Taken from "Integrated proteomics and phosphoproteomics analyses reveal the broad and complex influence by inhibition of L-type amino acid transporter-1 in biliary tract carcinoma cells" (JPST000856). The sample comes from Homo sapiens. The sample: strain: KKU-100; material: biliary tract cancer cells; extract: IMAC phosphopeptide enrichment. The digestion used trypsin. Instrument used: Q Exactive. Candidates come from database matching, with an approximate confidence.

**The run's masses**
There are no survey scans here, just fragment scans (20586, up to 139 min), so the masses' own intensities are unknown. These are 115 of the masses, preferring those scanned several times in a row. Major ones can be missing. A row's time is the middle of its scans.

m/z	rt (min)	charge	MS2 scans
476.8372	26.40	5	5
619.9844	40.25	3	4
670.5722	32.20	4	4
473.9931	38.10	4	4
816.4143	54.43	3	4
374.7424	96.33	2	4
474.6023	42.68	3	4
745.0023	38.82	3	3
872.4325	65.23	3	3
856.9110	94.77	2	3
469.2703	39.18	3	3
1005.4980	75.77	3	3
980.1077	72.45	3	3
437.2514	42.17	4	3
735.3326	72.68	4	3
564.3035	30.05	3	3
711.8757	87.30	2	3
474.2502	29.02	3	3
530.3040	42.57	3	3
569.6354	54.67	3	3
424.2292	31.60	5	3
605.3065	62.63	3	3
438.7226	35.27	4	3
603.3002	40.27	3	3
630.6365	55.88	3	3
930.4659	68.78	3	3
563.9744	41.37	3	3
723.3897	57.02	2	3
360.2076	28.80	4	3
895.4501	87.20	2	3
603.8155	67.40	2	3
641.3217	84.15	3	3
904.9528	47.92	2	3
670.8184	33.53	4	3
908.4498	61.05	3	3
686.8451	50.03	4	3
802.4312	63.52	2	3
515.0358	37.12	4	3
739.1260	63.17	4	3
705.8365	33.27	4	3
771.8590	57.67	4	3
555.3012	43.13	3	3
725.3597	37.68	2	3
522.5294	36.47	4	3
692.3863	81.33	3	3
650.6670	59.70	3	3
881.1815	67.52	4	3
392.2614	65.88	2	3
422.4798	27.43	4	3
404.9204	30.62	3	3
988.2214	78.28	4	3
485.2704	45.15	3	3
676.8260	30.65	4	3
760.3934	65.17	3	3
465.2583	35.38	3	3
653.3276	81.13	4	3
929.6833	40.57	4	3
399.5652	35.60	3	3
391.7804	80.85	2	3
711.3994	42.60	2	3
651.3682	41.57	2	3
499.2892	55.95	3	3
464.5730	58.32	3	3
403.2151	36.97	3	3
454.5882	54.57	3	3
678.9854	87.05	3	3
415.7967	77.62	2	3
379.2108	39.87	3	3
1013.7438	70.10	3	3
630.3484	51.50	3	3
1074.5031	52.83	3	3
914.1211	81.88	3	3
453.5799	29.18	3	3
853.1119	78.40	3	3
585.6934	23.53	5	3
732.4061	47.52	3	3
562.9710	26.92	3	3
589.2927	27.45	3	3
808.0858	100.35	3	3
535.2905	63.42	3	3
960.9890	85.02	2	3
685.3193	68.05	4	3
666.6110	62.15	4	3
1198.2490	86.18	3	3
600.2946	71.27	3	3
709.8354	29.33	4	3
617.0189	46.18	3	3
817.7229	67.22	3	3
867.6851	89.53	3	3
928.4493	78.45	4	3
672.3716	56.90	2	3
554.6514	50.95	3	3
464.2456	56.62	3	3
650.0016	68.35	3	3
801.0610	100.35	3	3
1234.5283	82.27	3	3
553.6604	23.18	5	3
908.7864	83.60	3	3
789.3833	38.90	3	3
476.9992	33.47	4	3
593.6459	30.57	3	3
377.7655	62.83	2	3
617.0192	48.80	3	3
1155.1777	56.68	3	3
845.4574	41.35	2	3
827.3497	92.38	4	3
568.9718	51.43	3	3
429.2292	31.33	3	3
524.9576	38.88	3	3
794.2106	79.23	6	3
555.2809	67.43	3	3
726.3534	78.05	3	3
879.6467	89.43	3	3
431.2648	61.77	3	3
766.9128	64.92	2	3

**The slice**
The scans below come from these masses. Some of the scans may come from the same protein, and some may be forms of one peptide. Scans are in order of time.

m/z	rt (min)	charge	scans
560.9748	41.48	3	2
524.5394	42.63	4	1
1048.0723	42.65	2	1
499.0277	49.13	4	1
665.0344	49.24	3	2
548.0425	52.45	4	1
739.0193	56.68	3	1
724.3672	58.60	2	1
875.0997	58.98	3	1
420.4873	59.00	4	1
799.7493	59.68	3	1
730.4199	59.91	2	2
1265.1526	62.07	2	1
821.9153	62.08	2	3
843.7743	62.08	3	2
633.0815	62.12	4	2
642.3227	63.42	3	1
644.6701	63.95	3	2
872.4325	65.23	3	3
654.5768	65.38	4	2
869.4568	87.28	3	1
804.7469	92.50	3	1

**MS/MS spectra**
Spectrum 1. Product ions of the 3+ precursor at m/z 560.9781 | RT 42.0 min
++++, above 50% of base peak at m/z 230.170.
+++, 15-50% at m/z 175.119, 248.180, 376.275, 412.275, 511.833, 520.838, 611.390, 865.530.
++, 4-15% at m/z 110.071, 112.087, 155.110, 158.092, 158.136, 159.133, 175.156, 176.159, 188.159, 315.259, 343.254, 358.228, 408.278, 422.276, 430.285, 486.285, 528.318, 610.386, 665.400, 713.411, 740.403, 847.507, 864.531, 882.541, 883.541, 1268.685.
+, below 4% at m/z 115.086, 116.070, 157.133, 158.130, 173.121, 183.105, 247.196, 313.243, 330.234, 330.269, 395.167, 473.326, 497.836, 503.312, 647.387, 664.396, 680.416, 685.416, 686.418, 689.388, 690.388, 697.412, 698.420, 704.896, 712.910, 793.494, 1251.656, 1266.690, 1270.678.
Sequences that fit: {"[TMT6plex]-QQK[TMT6plex]PTLS[Phospho]GQR": "60%", "[TMT6plex]-QQK[TMT6plex]PT[Phospho]LSGQR": "30%"}
The fragments leave the site open.
Peak identities (best match): imm(R-NH3) (112.09), y1-NH3 (158.09), y1 (175.12), intact tag (230.17), a1 (330.23), b1 (358.23), b3 2+ (422.28), b2 (486.29), precursor-H3PO4 3+ (528.32), y7-H3PO4 (740.40)

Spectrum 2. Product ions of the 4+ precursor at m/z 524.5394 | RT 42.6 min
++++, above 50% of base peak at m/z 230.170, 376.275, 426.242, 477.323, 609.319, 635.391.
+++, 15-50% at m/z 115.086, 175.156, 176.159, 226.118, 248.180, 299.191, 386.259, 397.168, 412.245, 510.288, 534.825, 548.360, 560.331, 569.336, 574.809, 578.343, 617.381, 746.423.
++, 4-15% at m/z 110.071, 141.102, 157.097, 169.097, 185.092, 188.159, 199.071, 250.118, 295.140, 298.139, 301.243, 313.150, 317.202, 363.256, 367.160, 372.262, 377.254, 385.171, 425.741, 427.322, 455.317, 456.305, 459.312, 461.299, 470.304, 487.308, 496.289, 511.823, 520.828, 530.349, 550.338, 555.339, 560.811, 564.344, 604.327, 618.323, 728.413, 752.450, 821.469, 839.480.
Sequences that fit: {"[TMT6plex]-S[Phospho]PK[TMT6plex]PAESPQSATK[TMT6plex]": "98%"}
Peak identities: int PA-CO (141.10), int SP-CO (157.10), int PA (169.10), int SP (185.09), int PQ (226.12), intact tag (230.17), int SPQ-H2O (295.14), int PAE (298.14), int SPQ (313.15), y1 (376.28), b3-H3PO4 2+ (377.25), int PAES (385.17), b1 (397.17), b3 2+ (426.24), int PK[TMT6plex]-CO (427.32), int PK[TMT6plex] (455.32), y2-H2O (459.31), b5-H3PO4 2+ (461.30), y2 (477.32), b5 2+ (510.29), y3-H2O (530.35), y3 (548.36), b7-H3PO4 2+ (569.34), b6 2+ (574.81), b7-H2O 2+ (609.32), y4-H2O (617.38), b7 2+ (618.32), y4 (635.39), y5-NH3 (746.42), int PK[TMT6plex]PAE (752.45), int PK[TMT6plex]PAES (839.48)

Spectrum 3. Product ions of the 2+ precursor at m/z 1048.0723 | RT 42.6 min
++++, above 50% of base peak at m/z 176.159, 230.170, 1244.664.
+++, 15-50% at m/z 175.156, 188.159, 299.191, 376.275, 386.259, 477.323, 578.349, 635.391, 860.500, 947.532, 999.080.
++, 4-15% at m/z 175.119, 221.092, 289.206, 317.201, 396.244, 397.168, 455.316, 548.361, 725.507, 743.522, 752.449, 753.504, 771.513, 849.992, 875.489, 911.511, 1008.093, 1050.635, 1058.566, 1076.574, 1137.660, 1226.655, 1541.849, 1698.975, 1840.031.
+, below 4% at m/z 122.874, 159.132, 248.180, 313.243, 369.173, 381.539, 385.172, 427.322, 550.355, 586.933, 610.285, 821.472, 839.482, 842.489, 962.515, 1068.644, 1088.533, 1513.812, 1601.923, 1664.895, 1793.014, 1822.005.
Same neutral mass as scan 2, at another charge and at about the same time. The peaks in common include scan 2's b1, y1, y2, y3 and y4.
Sequences that fit: {"[TMT6plex]-S[Phospho]PK[TMT6plex]PAESPQSATK[TMT6plex]": "99%"}
Peak identities: intact tag (230.17), a1 (369.17), y1 (376.28), int PAES (385.17), b2-H3PO4 (396.24), b1 (397.17), y2 (477.32), y3 (548.36), int PAESPQ (610.29), y4 (635.39), int PK[TMT6plex]PAE (752.45), b3-H3PO4 (753.50), int PK[TMT6plex]PAES (839.48), y6-H2O (842.49), y12 2+ (849.99), y6 (860.50), y7 (947.53), precursor-H3PO4 2+ (999.08), b6-H3PO4 (1050.64), y8-H2O (1058.57), y8 (1076.57), b7-H3PO4 (1137.66), y10-H2O (1226.66), y10 (1244.66), y11 (1601.92), y12 (1698.98)

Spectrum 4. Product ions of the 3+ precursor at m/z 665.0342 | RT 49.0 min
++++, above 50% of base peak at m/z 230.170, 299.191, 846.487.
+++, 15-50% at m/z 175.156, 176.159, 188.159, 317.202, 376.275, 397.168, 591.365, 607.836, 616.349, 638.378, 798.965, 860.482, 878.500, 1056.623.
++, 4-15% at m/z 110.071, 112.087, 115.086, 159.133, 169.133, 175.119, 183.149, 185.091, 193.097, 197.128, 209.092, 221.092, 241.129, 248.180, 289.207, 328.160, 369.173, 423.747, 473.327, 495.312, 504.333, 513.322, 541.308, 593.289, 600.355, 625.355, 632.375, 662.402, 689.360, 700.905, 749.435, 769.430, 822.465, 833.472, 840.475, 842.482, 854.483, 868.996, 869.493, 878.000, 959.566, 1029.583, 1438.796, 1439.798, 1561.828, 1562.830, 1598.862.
Sequences that fit: {"[TMT6plex]-S[Phospho]PVSTRPLPSASQK[TMT6plex]": "99%"}
Peak identities: imm(R-NH3) (112.09), intact tag (230.17), a1 (369.17), y1 (376.28), b1 (397.17), y6 2+ (423.75), b3-H3PO4 (495.31), y2 (504.33), int PVSTR (541.31), y3 (591.37), b3 (593.29), precursor-H3PO4 3+ (632.38), y4 (662.40), y11 2+ (700.91), y5 (749.44), y13 2+ (798.97), y6 (846.49), y7 (959.57), y8 (1056.62)

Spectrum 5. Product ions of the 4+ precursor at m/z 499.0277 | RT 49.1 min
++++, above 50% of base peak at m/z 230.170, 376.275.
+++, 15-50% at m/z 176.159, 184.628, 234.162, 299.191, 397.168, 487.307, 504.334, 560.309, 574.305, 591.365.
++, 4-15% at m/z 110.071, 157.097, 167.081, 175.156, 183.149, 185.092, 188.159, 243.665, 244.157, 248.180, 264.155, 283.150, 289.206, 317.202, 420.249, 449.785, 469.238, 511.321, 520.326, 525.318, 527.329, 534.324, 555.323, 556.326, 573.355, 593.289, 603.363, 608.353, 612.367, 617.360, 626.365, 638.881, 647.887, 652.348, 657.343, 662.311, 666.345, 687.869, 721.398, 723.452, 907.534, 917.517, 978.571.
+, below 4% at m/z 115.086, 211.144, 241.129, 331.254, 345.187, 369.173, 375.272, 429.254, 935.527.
Same neutral mass as scan 4, in a different charge state and at about the same time. Recurring here: scan 4's b1, b3, y1, y2 and y3.
Sequences that fit: {"[TMT6plex]-S[Phospho]PVSTRPLPSASQK[TMT6plex]": "99%"}
Peak identities: int PS-CO (157.10), int PS-H2O (167.08), int PL-CO (183.15), int PS (185.09), int PL (211.14), intact tag (230.17), y2-NH3 2+ (244.16), int STR (345.19), a1 (369.17), y1 (376.28), b1 (397.17), b6-H3PO4 2+ (420.25), b6 2+ (469.24), y2-NH3 (487.31), y2 (504.33), b8-H3PO4 2+ (525.32), y3-H2O (573.36), b8 2+ (574.31), y3 (591.37), b3 (593.29), b10-H3PO4 2+ (617.36), b10-H2O 2+ (657.34), b4-H2O (662.31), b10 2+ (666.35)

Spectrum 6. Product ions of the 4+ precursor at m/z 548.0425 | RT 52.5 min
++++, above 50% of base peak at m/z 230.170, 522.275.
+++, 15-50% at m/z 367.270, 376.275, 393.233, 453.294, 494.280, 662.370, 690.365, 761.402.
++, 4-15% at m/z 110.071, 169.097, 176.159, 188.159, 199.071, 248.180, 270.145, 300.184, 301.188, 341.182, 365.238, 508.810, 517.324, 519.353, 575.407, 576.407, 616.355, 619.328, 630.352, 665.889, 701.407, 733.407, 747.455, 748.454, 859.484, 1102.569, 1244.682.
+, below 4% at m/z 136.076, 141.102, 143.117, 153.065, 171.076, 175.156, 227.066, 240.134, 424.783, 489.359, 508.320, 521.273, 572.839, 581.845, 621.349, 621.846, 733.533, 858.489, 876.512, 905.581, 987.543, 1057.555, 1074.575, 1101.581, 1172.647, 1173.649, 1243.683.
Sequences that fit: {"[TMT6plex]-YEPAAVS[Phospho]EQGDK[TMT6plex]K[TMT6plex]": "99%"}
Peak identities: imm(Y) (136.08), int PA-CO (141.10), int PA (169.10), intact tag (230.17), int PAA (240.13), a1 (365.24), y2 2+ (367.27), y1 (376.28), b1 (393.23), y3 2+ (424.78), y4 2+ (453.29), a2 (494.28), y5-H2O 2+ (508.32), y5-NH3 2+ (508.81), y5 2+ (517.32), b2 (522.28), y6-H2O 2+ (572.84), y6 2+ (581.85), y7-H3PO4 2+ (616.36), b3 (619.33), a4 (662.37), y8-H3PO4 2+ (665.89), b4 (690.37), y9-H3PO4 2+ (701.41), a5 (733.41), y2 (733.53), b5 (761.40), y4 (905.58)

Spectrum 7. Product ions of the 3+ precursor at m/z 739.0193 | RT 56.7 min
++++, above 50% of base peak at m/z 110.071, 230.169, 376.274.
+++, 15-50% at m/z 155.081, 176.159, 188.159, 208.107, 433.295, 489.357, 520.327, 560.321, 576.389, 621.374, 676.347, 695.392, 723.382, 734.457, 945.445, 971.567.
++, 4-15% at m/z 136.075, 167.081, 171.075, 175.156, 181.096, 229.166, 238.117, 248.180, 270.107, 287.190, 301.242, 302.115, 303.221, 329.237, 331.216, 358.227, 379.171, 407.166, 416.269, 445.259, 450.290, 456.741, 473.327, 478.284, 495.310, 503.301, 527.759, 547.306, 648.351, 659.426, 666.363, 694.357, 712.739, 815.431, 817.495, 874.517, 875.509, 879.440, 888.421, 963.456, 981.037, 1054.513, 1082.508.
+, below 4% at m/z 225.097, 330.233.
Sequences that fit: no confident match

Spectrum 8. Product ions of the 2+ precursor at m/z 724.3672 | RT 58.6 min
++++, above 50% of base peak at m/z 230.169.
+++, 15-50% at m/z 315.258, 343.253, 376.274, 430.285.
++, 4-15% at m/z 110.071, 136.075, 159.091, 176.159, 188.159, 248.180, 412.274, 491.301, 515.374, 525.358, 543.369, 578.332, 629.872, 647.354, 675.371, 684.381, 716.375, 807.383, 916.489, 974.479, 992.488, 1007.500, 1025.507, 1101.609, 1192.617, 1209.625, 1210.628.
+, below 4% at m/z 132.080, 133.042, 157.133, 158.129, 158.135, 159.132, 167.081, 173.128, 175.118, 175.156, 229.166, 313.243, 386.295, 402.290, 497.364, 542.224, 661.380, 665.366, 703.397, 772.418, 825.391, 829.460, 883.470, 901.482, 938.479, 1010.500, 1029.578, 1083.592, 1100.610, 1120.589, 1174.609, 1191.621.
Sequences that fit: {"[TMT6plex]-ISIC[Carbamidomethyl]S[Phospho]SDK[TMT6plex]": "95%"}
Peak identities: imm(C(cam)) (133.04), intact tag (230.17), a1 (315.26), b1 (343.25), y1 (376.27), a2 (402.29), b2-H2O (412.27), b2 (430.29), y2 (491.30), a3 (515.37), b3-H2O (525.36), b3 (543.37), y3 (578.33), y4-H3PO4 (647.35), precursor-H3PO4 2+ (675.37), b4 (703.40), b5-H3PO4 (772.42), y5-H3PO4 (807.38), b7-H3PO4 (974.48), y7-H3PO4 (1007.50)

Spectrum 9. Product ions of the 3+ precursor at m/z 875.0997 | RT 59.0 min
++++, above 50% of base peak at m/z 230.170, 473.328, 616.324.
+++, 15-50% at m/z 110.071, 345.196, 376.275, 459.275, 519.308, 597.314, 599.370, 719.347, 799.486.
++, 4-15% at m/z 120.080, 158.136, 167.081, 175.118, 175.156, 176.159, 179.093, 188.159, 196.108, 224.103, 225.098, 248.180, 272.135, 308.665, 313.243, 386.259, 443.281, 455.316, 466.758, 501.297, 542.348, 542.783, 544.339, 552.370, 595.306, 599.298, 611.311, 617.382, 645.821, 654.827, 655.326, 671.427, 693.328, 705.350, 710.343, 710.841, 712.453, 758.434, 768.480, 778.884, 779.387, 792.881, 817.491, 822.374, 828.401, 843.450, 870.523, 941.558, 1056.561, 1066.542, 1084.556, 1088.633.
Sequences that fit: {"[TMT6plex]-DRN[Deamidated]GIGPGS[Phospho]HSEFAASIGSPK[TMT6plex]": "75%"}
Peak identities: imm(H) (110.07), imm(F) (120.08), int HS (225.10), intact tag (230.17), int RN[Deamidated] (272.14), b3 2+ (308.67), b1 (345.20), y1 (376.28), y2-H2O (455.32), y2 (473.33), b2 (501.30), y3-H2O (542.35), b3-NH3 (599.30), y4-H2O (599.37), b3 (616.32), y4 (617.38), b11-H3PO4 2+ (645.82), b12-H3PO4 2+ (710.34), b12-H3PO4 2+ 13C (710.84), y5-H2O (712.45), y6-H2O (799.49), y6 (817.49), b6 (843.45), y7-H2O (870.52), y8-H2O (941.56), b9-H3PO4 (1066.54), y9-H2O (1088.63)

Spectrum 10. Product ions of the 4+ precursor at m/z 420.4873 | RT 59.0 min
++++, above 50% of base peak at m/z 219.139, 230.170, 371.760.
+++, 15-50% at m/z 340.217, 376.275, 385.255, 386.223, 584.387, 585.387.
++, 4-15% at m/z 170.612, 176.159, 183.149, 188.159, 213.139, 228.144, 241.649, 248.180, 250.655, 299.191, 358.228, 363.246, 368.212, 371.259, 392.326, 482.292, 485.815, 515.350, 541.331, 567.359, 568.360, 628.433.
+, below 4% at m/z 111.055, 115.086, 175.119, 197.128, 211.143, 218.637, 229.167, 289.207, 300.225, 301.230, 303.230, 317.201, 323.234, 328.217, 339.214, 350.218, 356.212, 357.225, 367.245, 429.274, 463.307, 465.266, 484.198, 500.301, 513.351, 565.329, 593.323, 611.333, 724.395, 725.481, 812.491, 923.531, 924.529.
Sequences that fit: {"[TMT6plex]-SS[Phospho]PQLDPLRK[TMT6plex]": "95%"}
Peak identities: intact tag (230.17), a1 (289.21), b1 (317.20), y3 2+ (323.23), y4-NH3 2+ (363.25), int PLR (367.25), y4 2+ (371.76), y1 (376.28), b2-H3PO4 (386.22), y5 2+ (429.27), b2 (484.20), y6 2+ (485.82), y2-NH3 (515.35), y7-NH3 2+ (541.33), b4-H3PO4 (611.33), y3-NH3 (628.43), y4-NH3 (725.48)

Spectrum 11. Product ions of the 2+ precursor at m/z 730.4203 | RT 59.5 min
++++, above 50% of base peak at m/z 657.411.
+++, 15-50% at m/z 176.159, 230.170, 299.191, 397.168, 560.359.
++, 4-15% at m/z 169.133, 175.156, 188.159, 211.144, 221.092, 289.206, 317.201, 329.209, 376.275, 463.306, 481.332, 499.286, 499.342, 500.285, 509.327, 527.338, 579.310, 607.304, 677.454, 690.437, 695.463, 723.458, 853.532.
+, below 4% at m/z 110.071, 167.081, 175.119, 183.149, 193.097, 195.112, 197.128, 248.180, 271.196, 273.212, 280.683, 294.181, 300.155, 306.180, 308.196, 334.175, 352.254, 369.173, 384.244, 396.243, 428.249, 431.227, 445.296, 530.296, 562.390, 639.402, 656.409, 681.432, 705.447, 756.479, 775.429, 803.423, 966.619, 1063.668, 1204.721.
Sequences that fit: none found

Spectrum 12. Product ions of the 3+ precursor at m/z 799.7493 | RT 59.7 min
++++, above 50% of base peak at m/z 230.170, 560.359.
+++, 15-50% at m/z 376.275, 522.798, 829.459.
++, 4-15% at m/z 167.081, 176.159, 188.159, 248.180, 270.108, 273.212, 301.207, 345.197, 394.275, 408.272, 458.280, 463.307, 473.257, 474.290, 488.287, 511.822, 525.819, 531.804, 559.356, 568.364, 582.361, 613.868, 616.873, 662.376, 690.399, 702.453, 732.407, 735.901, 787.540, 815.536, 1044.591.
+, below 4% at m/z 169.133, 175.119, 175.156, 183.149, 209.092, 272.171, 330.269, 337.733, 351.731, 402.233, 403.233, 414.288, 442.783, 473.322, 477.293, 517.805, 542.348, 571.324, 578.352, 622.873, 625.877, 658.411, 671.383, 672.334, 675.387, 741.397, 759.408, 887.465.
Sequences that fit: {"[TMT6plex]-DK[TMT6plex]LC[Carbamidomethyl]S[Phospho]PLSEPGDPSK[TMT6plex]": "98%"}
Peak identities: intact tag (230.17), int PGD (270.11), y3-NH3 2+ (272.17), b1 (345.20), b2 2+ (351.73), y1 (376.28), b3 2+ (408.27), y2 (463.31), b4 2+ (488.29), b5-H3PO4 2+ (522.80), y3-H2O (542.35), y3 (560.36), b6-H3PO4 2+ (571.32), b8-H3PO4 2+ (671.38), y4 (675.39), b2 (702.45), y5 (732.41), b9-H3PO4 2+ (735.90), a3 (787.54), b3 (815.54), y6 (829.46), b5-H3PO4 (1044.59)

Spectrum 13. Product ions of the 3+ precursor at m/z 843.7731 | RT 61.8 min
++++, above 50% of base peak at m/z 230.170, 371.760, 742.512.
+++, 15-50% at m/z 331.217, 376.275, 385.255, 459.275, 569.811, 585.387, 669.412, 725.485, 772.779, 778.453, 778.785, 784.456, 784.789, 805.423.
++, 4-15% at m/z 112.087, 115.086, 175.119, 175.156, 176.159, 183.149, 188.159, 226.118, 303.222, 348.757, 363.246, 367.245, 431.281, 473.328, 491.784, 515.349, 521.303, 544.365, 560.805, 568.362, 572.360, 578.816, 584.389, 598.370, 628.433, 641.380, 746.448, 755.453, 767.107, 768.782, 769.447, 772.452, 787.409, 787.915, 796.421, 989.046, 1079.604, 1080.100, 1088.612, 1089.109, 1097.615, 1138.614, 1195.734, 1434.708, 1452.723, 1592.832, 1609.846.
Sequences that fit: {"[TMT6plex]-TQLS[Phospho]QGRSS[Phospho]PQLDPLRK[TMT6plex]": "65%", "[TMT6plex]-TQLS[Phospho]QGRS[Phospho]SPQLDPLRK[TMT6plex]": "25%", "[TMT6plex]-TQLSQGRS[Phospho]S[Phospho]PQLDPLRK[TMT6plex]": "10%"}
The fragments leave the site open.
Peak identities (best match): imm(R-NH3) (112.09), int PQ (226.12), intact tag (230.17), a1 (303.22), b1 (331.22), y4-NH3 2+ (363.25), int PLR (367.25), y4 2+ (371.76), y1 (376.28), a2 (431.28), b2 (459.28), b7-H3PO4 2+ (491.78), y2-NH3 (515.35), a3 (544.37), b3 (572.36), y8 2+ (598.37), y3-NH3 (628.43), b4-H3PO4 (641.38), y4-NH3 (725.49), y4 (742.51), y8 (1195.73)

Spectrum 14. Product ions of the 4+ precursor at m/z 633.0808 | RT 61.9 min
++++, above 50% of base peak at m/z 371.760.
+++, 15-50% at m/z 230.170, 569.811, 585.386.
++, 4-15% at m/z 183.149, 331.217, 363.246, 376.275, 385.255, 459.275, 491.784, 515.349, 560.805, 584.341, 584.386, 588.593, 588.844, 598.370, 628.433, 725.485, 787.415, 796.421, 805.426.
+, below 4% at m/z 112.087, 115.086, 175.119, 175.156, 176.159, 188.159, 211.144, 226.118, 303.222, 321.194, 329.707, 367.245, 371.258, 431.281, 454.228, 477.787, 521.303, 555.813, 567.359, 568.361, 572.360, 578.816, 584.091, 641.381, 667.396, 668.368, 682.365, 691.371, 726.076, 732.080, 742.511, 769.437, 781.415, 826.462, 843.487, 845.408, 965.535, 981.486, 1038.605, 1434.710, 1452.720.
Sequences that fit: {"[TMT6plex]-TQLS[Phospho]QGRSS[Phospho]PQLDPLRK[TMT6plex]": "85%", "[TMT6plex]-TQLS[Phospho]QGRS[Phospho]SPQLDPLRK[TMT6plex]": "10%"}
The fragments leave the site open.
Peak identities (best match): imm(R-NH3) (112.09), int PL-CO (183.15), int PL (211.14), int PQ (226.12), intact tag (230.17), a1 (303.22), b1 (331.22), y4-NH3 2+ (363.25), int PLR (367.25), y4 2+ (371.76), y1 (376.28), a2 (431.28), int PQLD (454.23), b2 (459.28), b7-H3PO4 2+ (491.78), y2-NH3 (515.35), b3 (572.36), y8 2+ (598.37), y3-NH3 (628.43), b4-H3PO4 (641.38), y4-NH3 (725.49), y4 (742.51), b5-H3PO4 (769.44), b6-H3PO4 (826.46), b13-H3PO4 2+ (845.41)

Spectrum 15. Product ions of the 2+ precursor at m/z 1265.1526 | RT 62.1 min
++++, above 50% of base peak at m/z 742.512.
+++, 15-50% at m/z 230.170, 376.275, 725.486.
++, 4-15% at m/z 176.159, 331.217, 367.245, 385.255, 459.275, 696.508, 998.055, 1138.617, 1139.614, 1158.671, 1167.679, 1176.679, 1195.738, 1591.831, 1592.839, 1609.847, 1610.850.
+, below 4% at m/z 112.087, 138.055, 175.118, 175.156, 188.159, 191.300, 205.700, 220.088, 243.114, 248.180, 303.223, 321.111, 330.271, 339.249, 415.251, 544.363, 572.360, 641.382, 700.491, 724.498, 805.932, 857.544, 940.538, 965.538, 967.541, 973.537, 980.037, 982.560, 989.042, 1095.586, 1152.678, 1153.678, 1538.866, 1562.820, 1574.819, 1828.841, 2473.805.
Same neutral mass as scan 14, in a different charge state and at about the same time. Shared peaks include scan 14's b1, b2, b3, y1 and y4.
Sequences that fit: {"[TMT6plex]-TQLS[Phospho]QGRSS[Phospho]PQLDPLRK[TMT6plex]": "75%", "[TMT6plex]-TQLSQGRS[Phospho]S[Phospho]PQLDPLRK[TMT6plex]": "15%", "[TMT6plex]-TQLS[Phospho]QGRS[Phospho]SPQLDPLRK[TMT6plex]": "10%"}
The fragments leave the site open.
Peak identities (best match): imm(R-NH3) (112.09), intact tag (230.17), a1 (303.22), b1 (331.22), int PLR (367.25), y1 (376.28), b2 (459.28), a3 (544.36), b3 (572.36), b4-H3PO4 (641.38), y4-H2O (724.50), y4-NH3 (725.49), y4 (742.51), y5 (857.54), b7-H3PO4 (982.56), y8 (1195.74)

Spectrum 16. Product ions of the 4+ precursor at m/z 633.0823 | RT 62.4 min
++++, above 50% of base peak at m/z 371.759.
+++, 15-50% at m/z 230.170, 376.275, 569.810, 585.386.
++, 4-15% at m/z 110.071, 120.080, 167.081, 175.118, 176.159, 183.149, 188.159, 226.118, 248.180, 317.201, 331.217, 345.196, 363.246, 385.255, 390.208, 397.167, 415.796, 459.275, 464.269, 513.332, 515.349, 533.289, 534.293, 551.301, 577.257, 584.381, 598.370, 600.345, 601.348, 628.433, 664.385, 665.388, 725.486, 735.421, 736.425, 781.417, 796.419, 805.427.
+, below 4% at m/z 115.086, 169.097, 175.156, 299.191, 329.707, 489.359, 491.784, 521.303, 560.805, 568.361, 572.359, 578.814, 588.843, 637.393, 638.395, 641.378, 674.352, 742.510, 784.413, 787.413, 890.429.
Same precursor as scan 14. The peaks in common include that scan's b1, b2, b3, y1, y4, y4 2+ and y8 2+.
Sequences that fit: {"[TMT6plex]-TQLS[Phospho]QGRSS[Phospho]PQLDPLRK[TMT6plex]": "70%", "[TMT6plex]-TQLS[Phospho]QGRS[Phospho]SPQLDPLRK[TMT6plex]": "15%", "[TMT6plex]-TQLSQGRS[Phospho]S[Phospho]PQLDPLRK[TMT6plex]": "10%"}
The fragments leave the site open.
Peak identities (best match): intact tag (230.17), b1 (331.22), y4-NH3 2+ (363.25), y4 2+ (371.76), y1 (376.28), b2 (459.28), b7-H3PO4 2+ (491.78), y2-NH3 (515.35), b3 (572.36), y8 2+ (598.37), y3-NH3 (628.43), b4-H3PO4 (641.38), y4-NH3 (725.49), y4 (742.51)

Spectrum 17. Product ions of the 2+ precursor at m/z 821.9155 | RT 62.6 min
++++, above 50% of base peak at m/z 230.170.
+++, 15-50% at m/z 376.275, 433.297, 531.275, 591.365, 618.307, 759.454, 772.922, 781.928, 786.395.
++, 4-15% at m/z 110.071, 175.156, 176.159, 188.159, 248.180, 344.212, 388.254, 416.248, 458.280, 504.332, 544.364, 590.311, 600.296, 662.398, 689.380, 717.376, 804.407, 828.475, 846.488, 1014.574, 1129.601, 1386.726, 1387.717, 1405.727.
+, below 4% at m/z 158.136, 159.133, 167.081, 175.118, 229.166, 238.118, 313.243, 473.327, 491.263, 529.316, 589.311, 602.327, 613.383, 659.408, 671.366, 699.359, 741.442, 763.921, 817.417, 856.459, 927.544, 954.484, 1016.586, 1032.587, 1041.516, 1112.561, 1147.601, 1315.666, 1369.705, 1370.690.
Sequences that fit: {"[TMT6plex]-S[Phospho]GLAMDPASGAK[TMT6plex]": "85%"}
Peak identities: intact tag (230.17), y1 (376.28), y3 (504.33), y4 (591.37), y5 (662.40), b5-H3PO4 (671.37), y6-H2O (741.44), y6 (759.45), precursor-H3PO4 2+ (772.92), b6-H3PO4 (786.40), b8-H3PO4 (954.48), b9-H3PO4 (1041.52)

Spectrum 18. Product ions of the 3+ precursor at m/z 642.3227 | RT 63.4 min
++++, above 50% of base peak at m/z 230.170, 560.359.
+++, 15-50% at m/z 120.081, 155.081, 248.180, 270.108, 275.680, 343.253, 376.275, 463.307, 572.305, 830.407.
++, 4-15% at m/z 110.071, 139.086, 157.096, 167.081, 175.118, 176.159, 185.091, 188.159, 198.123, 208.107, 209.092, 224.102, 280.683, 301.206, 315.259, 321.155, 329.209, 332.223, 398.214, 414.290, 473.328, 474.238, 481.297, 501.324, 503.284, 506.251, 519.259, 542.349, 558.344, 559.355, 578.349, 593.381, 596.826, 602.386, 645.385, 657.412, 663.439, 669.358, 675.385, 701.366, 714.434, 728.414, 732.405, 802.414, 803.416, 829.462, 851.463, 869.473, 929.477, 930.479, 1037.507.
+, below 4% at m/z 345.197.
Relative to scan 12, the neutral mass is about 472.28 Da lighter. The peaks in common include scan 12's y1, y2, y3, y4, y5 and y6. Shifted by that mass: that scan's b3 to 343.25 (b1 here).
Sequences that fit: {"[TMT6plex]-LC[Carbamidomethyl]S[Phospho]PLSEPGDPSK[TMT6plex]": "98%"}
Peak identities: intact tag (230.17), int PGD (270.11), y3 2+ (280.68), a1 (315.26), b1 (343.25), y1 (376.28), y2 (463.31), b2 (503.28), y3-H2O (542.35), y3 (560.36), b3-H3PO4 (572.31), b4-H3PO4 (669.36), y4 (675.39), y5 (732.41), y6 (829.46), b6-H3PO4 (869.47)

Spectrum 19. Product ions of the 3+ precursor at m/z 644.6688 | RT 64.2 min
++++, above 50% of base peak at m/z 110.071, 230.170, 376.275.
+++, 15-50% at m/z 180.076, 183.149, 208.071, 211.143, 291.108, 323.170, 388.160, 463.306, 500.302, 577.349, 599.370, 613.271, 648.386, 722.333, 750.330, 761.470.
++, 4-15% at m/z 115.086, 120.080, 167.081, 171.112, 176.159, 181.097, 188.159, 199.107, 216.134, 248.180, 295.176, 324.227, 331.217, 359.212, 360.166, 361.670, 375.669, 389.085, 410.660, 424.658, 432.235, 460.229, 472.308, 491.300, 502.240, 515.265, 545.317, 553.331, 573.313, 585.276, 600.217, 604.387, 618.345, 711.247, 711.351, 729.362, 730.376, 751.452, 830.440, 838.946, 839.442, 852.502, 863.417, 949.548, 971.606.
Sequences that fit: {"[TMT6plex]-ES[Phospho]SVDRPTFLDK[TMT6plex]": "55%", "[TMT6plex]-ESS[Phospho]VDRPTFLDK[TMT6plex]": "35%"}
The fragments leave the site open.
Peak identities (best match): imm(F) (120.08), intact tag (230.17), a1 (331.22), b1 (359.21), y1 (376.28), y2 (491.30), b3-H3PO4 (515.27), y7 2+ (553.33), y3 (604.39), b5-H3PO4 (729.36), y4 (751.45), y5 (852.50), y6 (949.55)

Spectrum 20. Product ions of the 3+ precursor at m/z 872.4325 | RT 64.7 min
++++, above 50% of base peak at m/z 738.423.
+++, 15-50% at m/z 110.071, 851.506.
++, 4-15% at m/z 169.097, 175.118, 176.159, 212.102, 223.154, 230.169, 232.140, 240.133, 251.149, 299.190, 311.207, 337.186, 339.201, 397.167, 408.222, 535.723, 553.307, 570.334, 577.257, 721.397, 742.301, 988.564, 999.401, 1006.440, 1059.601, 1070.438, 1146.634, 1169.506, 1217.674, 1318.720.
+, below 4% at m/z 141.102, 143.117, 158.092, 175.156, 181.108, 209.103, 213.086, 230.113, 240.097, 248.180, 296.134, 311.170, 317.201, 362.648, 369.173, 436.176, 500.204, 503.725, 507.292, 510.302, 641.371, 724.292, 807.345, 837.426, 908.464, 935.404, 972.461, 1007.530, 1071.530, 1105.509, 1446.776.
Sequences that fit: {"[TMT6plex]-S[Phospho]PTM[Oxidation]EQAVQTASAHLPAPAAVGR": "99%"}
Peak identities: imm(H) (110.07), int PA-CO (141.10), y1-NH3 (158.09), int PA (169.10), y1 (175.12), int AH-CO (181.11), int AH (209.10), int QT-H2O (212.10), int HL-CO (223.15), int QT (230.11), intact tag (230.17), y2 (232.14), int APA (240.13), int HL (251.15), int SAH (296.13), int APAA (311.17), int PAPA (337.19), int PAAV (339.20), a1 (369.17), b1 (397.17), int PAPAA (408.22), int PAPAAV (507.29), y6-NH3 (553.31), y6 (570.33), b3-H2O (577.26), y7 (641.37), y8-NH3 (721.40), b4-H2O (724.29), y8 (738.42), b4 (742.30), b5-CH4SO (807.35), y9 (851.51), b6-CH4SO (935.40), b7-H3PO4 (972.46), y10 (988.56), b6 (999.40), b7-CH4SO (1006.44), y11 (1059.60), b7 (1070.44), b8-H3PO4 (1071.53), b8-CH4SO (1105.51), y12 (1146.63), b8 (1169.51), y13 (1217.67), y14 (1318.72), y15 (1446.78)

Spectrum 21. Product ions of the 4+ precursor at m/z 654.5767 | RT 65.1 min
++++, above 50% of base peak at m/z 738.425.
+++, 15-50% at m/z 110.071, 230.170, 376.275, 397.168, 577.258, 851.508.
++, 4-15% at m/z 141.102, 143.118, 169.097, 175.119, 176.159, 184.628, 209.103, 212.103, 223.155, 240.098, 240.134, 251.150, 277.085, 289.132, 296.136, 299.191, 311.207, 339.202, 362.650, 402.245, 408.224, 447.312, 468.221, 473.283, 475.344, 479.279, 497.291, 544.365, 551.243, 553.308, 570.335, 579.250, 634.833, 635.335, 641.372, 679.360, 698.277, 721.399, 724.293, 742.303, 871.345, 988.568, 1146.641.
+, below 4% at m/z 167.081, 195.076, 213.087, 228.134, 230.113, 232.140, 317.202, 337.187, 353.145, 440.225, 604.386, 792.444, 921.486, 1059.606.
Same neutral mass as scan 20, at another charge and at about the same time. Recurring here: scan 20's y2, y6, y7, y8, y9, y10, y11 and y12.
Sequences that fit: {"[TMT6plex]-S[Phospho]PTM[Oxidation]EQAVQTASAHLPAPAAVGR": "98%"}
Peak identities: imm(H) (110.07), int PA-CO (141.10), int PA (169.10), y1 (175.12), int AH (209.10), int QT-H2O (212.10), int HL-CO (223.16), int VQ (228.13), int QT (230.11), intact tag (230.17), y2 (232.14), int APA (240.13), int HL (251.15), int M[Oxidation]E (277.09), int SAH (296.14), int PAPA (337.19), int PAAV (339.20), b1 (397.17), y4 (402.25), int PAPAA (408.22), y5 (473.28), b3-H3PO4 (497.29), y6-NH3 (553.31), y6 (570.34), b3-H2O (577.26), y7 (641.37), y8-NH3 (721.40), b4-H2O (724.29), y8 (738.43), b4 (742.30), y9 (851.51), b5 (871.35), y10 (988.57), y11 (1059.61), y12 (1146.64)

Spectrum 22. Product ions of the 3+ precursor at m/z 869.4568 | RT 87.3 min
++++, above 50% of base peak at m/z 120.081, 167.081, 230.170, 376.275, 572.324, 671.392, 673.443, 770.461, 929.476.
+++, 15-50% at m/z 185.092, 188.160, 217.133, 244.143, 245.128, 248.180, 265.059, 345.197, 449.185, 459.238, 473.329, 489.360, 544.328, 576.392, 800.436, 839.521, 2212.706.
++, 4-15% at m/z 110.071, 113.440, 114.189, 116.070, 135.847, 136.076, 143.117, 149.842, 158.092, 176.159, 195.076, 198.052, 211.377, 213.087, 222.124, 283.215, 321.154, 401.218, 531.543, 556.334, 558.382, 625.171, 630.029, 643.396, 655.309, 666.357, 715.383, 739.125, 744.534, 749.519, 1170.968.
Sequences that fit: {"[TMT6plex]-DGGLVEEPTPSPFLPS[Phospho]PSLK[TMT6plex] as its M+1 isotope": "85%", "[TMT6plex]-DGGLVEEPTPS[Phospho]PFLPSPSLK[TMT6plex] as its M+1 isotope": "5%", "[TMT6plex]-DGGLVEEPT[Phospho]PSPFLPSPSLK[TMT6plex] as its M+1 isotope": "5%"}
The fragments leave the site open.
Peak identities (best match): imm(F) (120.08), intact tag (230.17), b1 (345.20), y1 (376.28), b3 (459.24), y2 (489.36), a4 (544.33), y3-H2O (558.38), b4 (572.32), y3 (576.39), a5 (643.40), b5 (671.39), y4 (673.44), b6 (800.44), y6-H3PO4 (839.52), b7 (929.48)

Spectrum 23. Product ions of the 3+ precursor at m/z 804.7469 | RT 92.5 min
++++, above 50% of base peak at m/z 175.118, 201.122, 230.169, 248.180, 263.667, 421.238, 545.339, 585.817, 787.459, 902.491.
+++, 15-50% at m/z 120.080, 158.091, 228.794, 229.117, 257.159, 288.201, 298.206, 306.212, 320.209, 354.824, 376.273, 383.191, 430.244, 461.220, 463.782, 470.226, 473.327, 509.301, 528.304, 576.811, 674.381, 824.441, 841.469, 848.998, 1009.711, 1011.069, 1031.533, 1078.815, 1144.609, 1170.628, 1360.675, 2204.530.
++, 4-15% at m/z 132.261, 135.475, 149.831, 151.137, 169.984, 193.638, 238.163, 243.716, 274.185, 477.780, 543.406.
Sequences that fit: {"[TMT6plex]-RAS[Phospho]LSDLTDLEDIEGLTVR": "98%"}
Peak identities: y1-NH3 (158.09), y1 (175.12), b1 2+ (193.64), int LS (201.12), int DL (229.12), intact tag (230.17), y2-NH3 (257.16), b3-H3PO4 2+ (263.67), y2 (274.19), b4-H3PO4 2+ (320.21), b6-H3PO4 2+ (421.24), b6-H2O 2+ (461.22), b6 2+ (470.23), b7-H3PO4 2+ (477.78), y5-NH3 (528.30), y5 (545.34), b9-H3PO4 2+ (585.82), y6 (674.38), y7 (787.46), b6-H3PO4 (841.47), y8 (902.49), y9 (1031.53), y10 (1144.61), b9-H3PO4 (1170.63), y12 (1360.68)

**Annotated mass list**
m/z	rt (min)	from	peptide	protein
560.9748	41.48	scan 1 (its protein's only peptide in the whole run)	[TMT6plex]-QQK[TMT6plex]PTLS[Phospho]GQR (site uncertain)	BZW1 (rests on one peptide)
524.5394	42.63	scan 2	[TMT6plex]-S[Phospho]PK[TMT6plex]PAESPQSATK[TMT6plex]	ZNF318
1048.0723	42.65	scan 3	[TMT6plex]-S[Phospho]PK[TMT6plex]PAESPQSATK[TMT6plex]	ZNF318
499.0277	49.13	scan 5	[TMT6plex]-S[Phospho]PVSTRPLPSASQK[TMT6plex]	LSM14A
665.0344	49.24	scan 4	[TMT6plex]-S[Phospho]PVSTRPLPSASQK[TMT6plex]	LSM14A
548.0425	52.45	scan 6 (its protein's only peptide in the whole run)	[TMT6plex]-YEPAAVS[Phospho]EQGDK[TMT6plex]K[TMT6plex]	ATP1A1 (rests on one peptide)
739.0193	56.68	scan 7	unlabelled	-
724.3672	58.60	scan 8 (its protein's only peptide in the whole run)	[TMT6plex]-ISIC[Carbamidomethyl]S[Phospho]SDK[TMT6plex]	HDAC1 (rests on one peptide)
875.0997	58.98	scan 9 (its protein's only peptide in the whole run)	[TMT6plex]-DRN[Deamidated]GIGPGS[Phospho]HSEFAASIGSPK[TMT6plex] (uncertain)	BICC1, if the peptide is right (rests on one peptide)
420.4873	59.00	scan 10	[TMT6plex]-SS[Phospho]PQLDPLRK[TMT6plex]	LSM14A
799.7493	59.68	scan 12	[TMT6plex]-DK[TMT6plex]LC[Carbamidomethyl]S[Phospho]PLSEPGDPSK[TMT6plex]	ZNF318
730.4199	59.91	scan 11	unlabelled	-
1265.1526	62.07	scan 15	[TMT6plex]-TQLS[Phospho]QGRSS[Phospho]PQLDPLRK[TMT6plex] (site uncertain)	LSM14A
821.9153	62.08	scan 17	[TMT6plex]-S[Phospho]GLAMDPASGAK[TMT6plex]	-
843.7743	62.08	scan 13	[TMT6plex]-TQLS[Phospho]QGRSS[Phospho]PQLDPLRK[TMT6plex] (site uncertain)	LSM14A
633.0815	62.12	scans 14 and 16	[TMT6plex]-TQLS[Phospho]QGRSS[Phospho]PQLDPLRK[TMT6plex] (site uncertain)	LSM14A
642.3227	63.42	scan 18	[TMT6plex]-LC[Carbamidomethyl]S[Phospho]PLSEPGDPSK[TMT6plex]	ZNF318
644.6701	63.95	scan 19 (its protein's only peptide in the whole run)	[TMT6plex]-ES[Phospho]SVDRPTFLDK[TMT6plex] (site uncertain)	TNRC6C (rests on one peptide)
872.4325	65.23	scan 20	[TMT6plex]-S[Phospho]PTM[Oxidation]EQAVQTASAHLPAPAAVGR	LSM14A
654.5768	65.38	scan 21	[TMT6plex]-S[Phospho]PTM[Oxidation]EQAVQTASAHLPAPAAVGR	LSM14A
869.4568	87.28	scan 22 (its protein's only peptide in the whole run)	[TMT6plex]-DGGLVEEPTPSPFLPS[Phospho]PSLK[TMT6plex] as its M+1 isotope (site uncertain)	TNRC6C (rests on one peptide)
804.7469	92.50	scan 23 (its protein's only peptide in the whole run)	[TMT6plex]-RAS[Phospho]LSDLTDLEDIEGLTVR	RFFL (rests on one peptide)

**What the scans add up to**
- Scans 2, 3, 12 and 18: 3 peptides of Zinc finger protein 318 (ZNF318, Q5VUA4). These scans cover residues 1037-1049 and 2185-2199 of its 2279 residues.
- Scans 4, 5, 10, 13, 14, 15, 16, 20 and 21: 4 peptides of Protein LSM14 homolog A (LSM14A, Q8ND56). These scans cover residues 175-214 and 216-229 of its 463 residues.
- Scans 19 and 22: 2 peptides of Trinucleotide repeat-containing gene 6C protein (TNRC6C, Q9HCJ0). These scans cover residues 1216-1247 of its 1936 residues.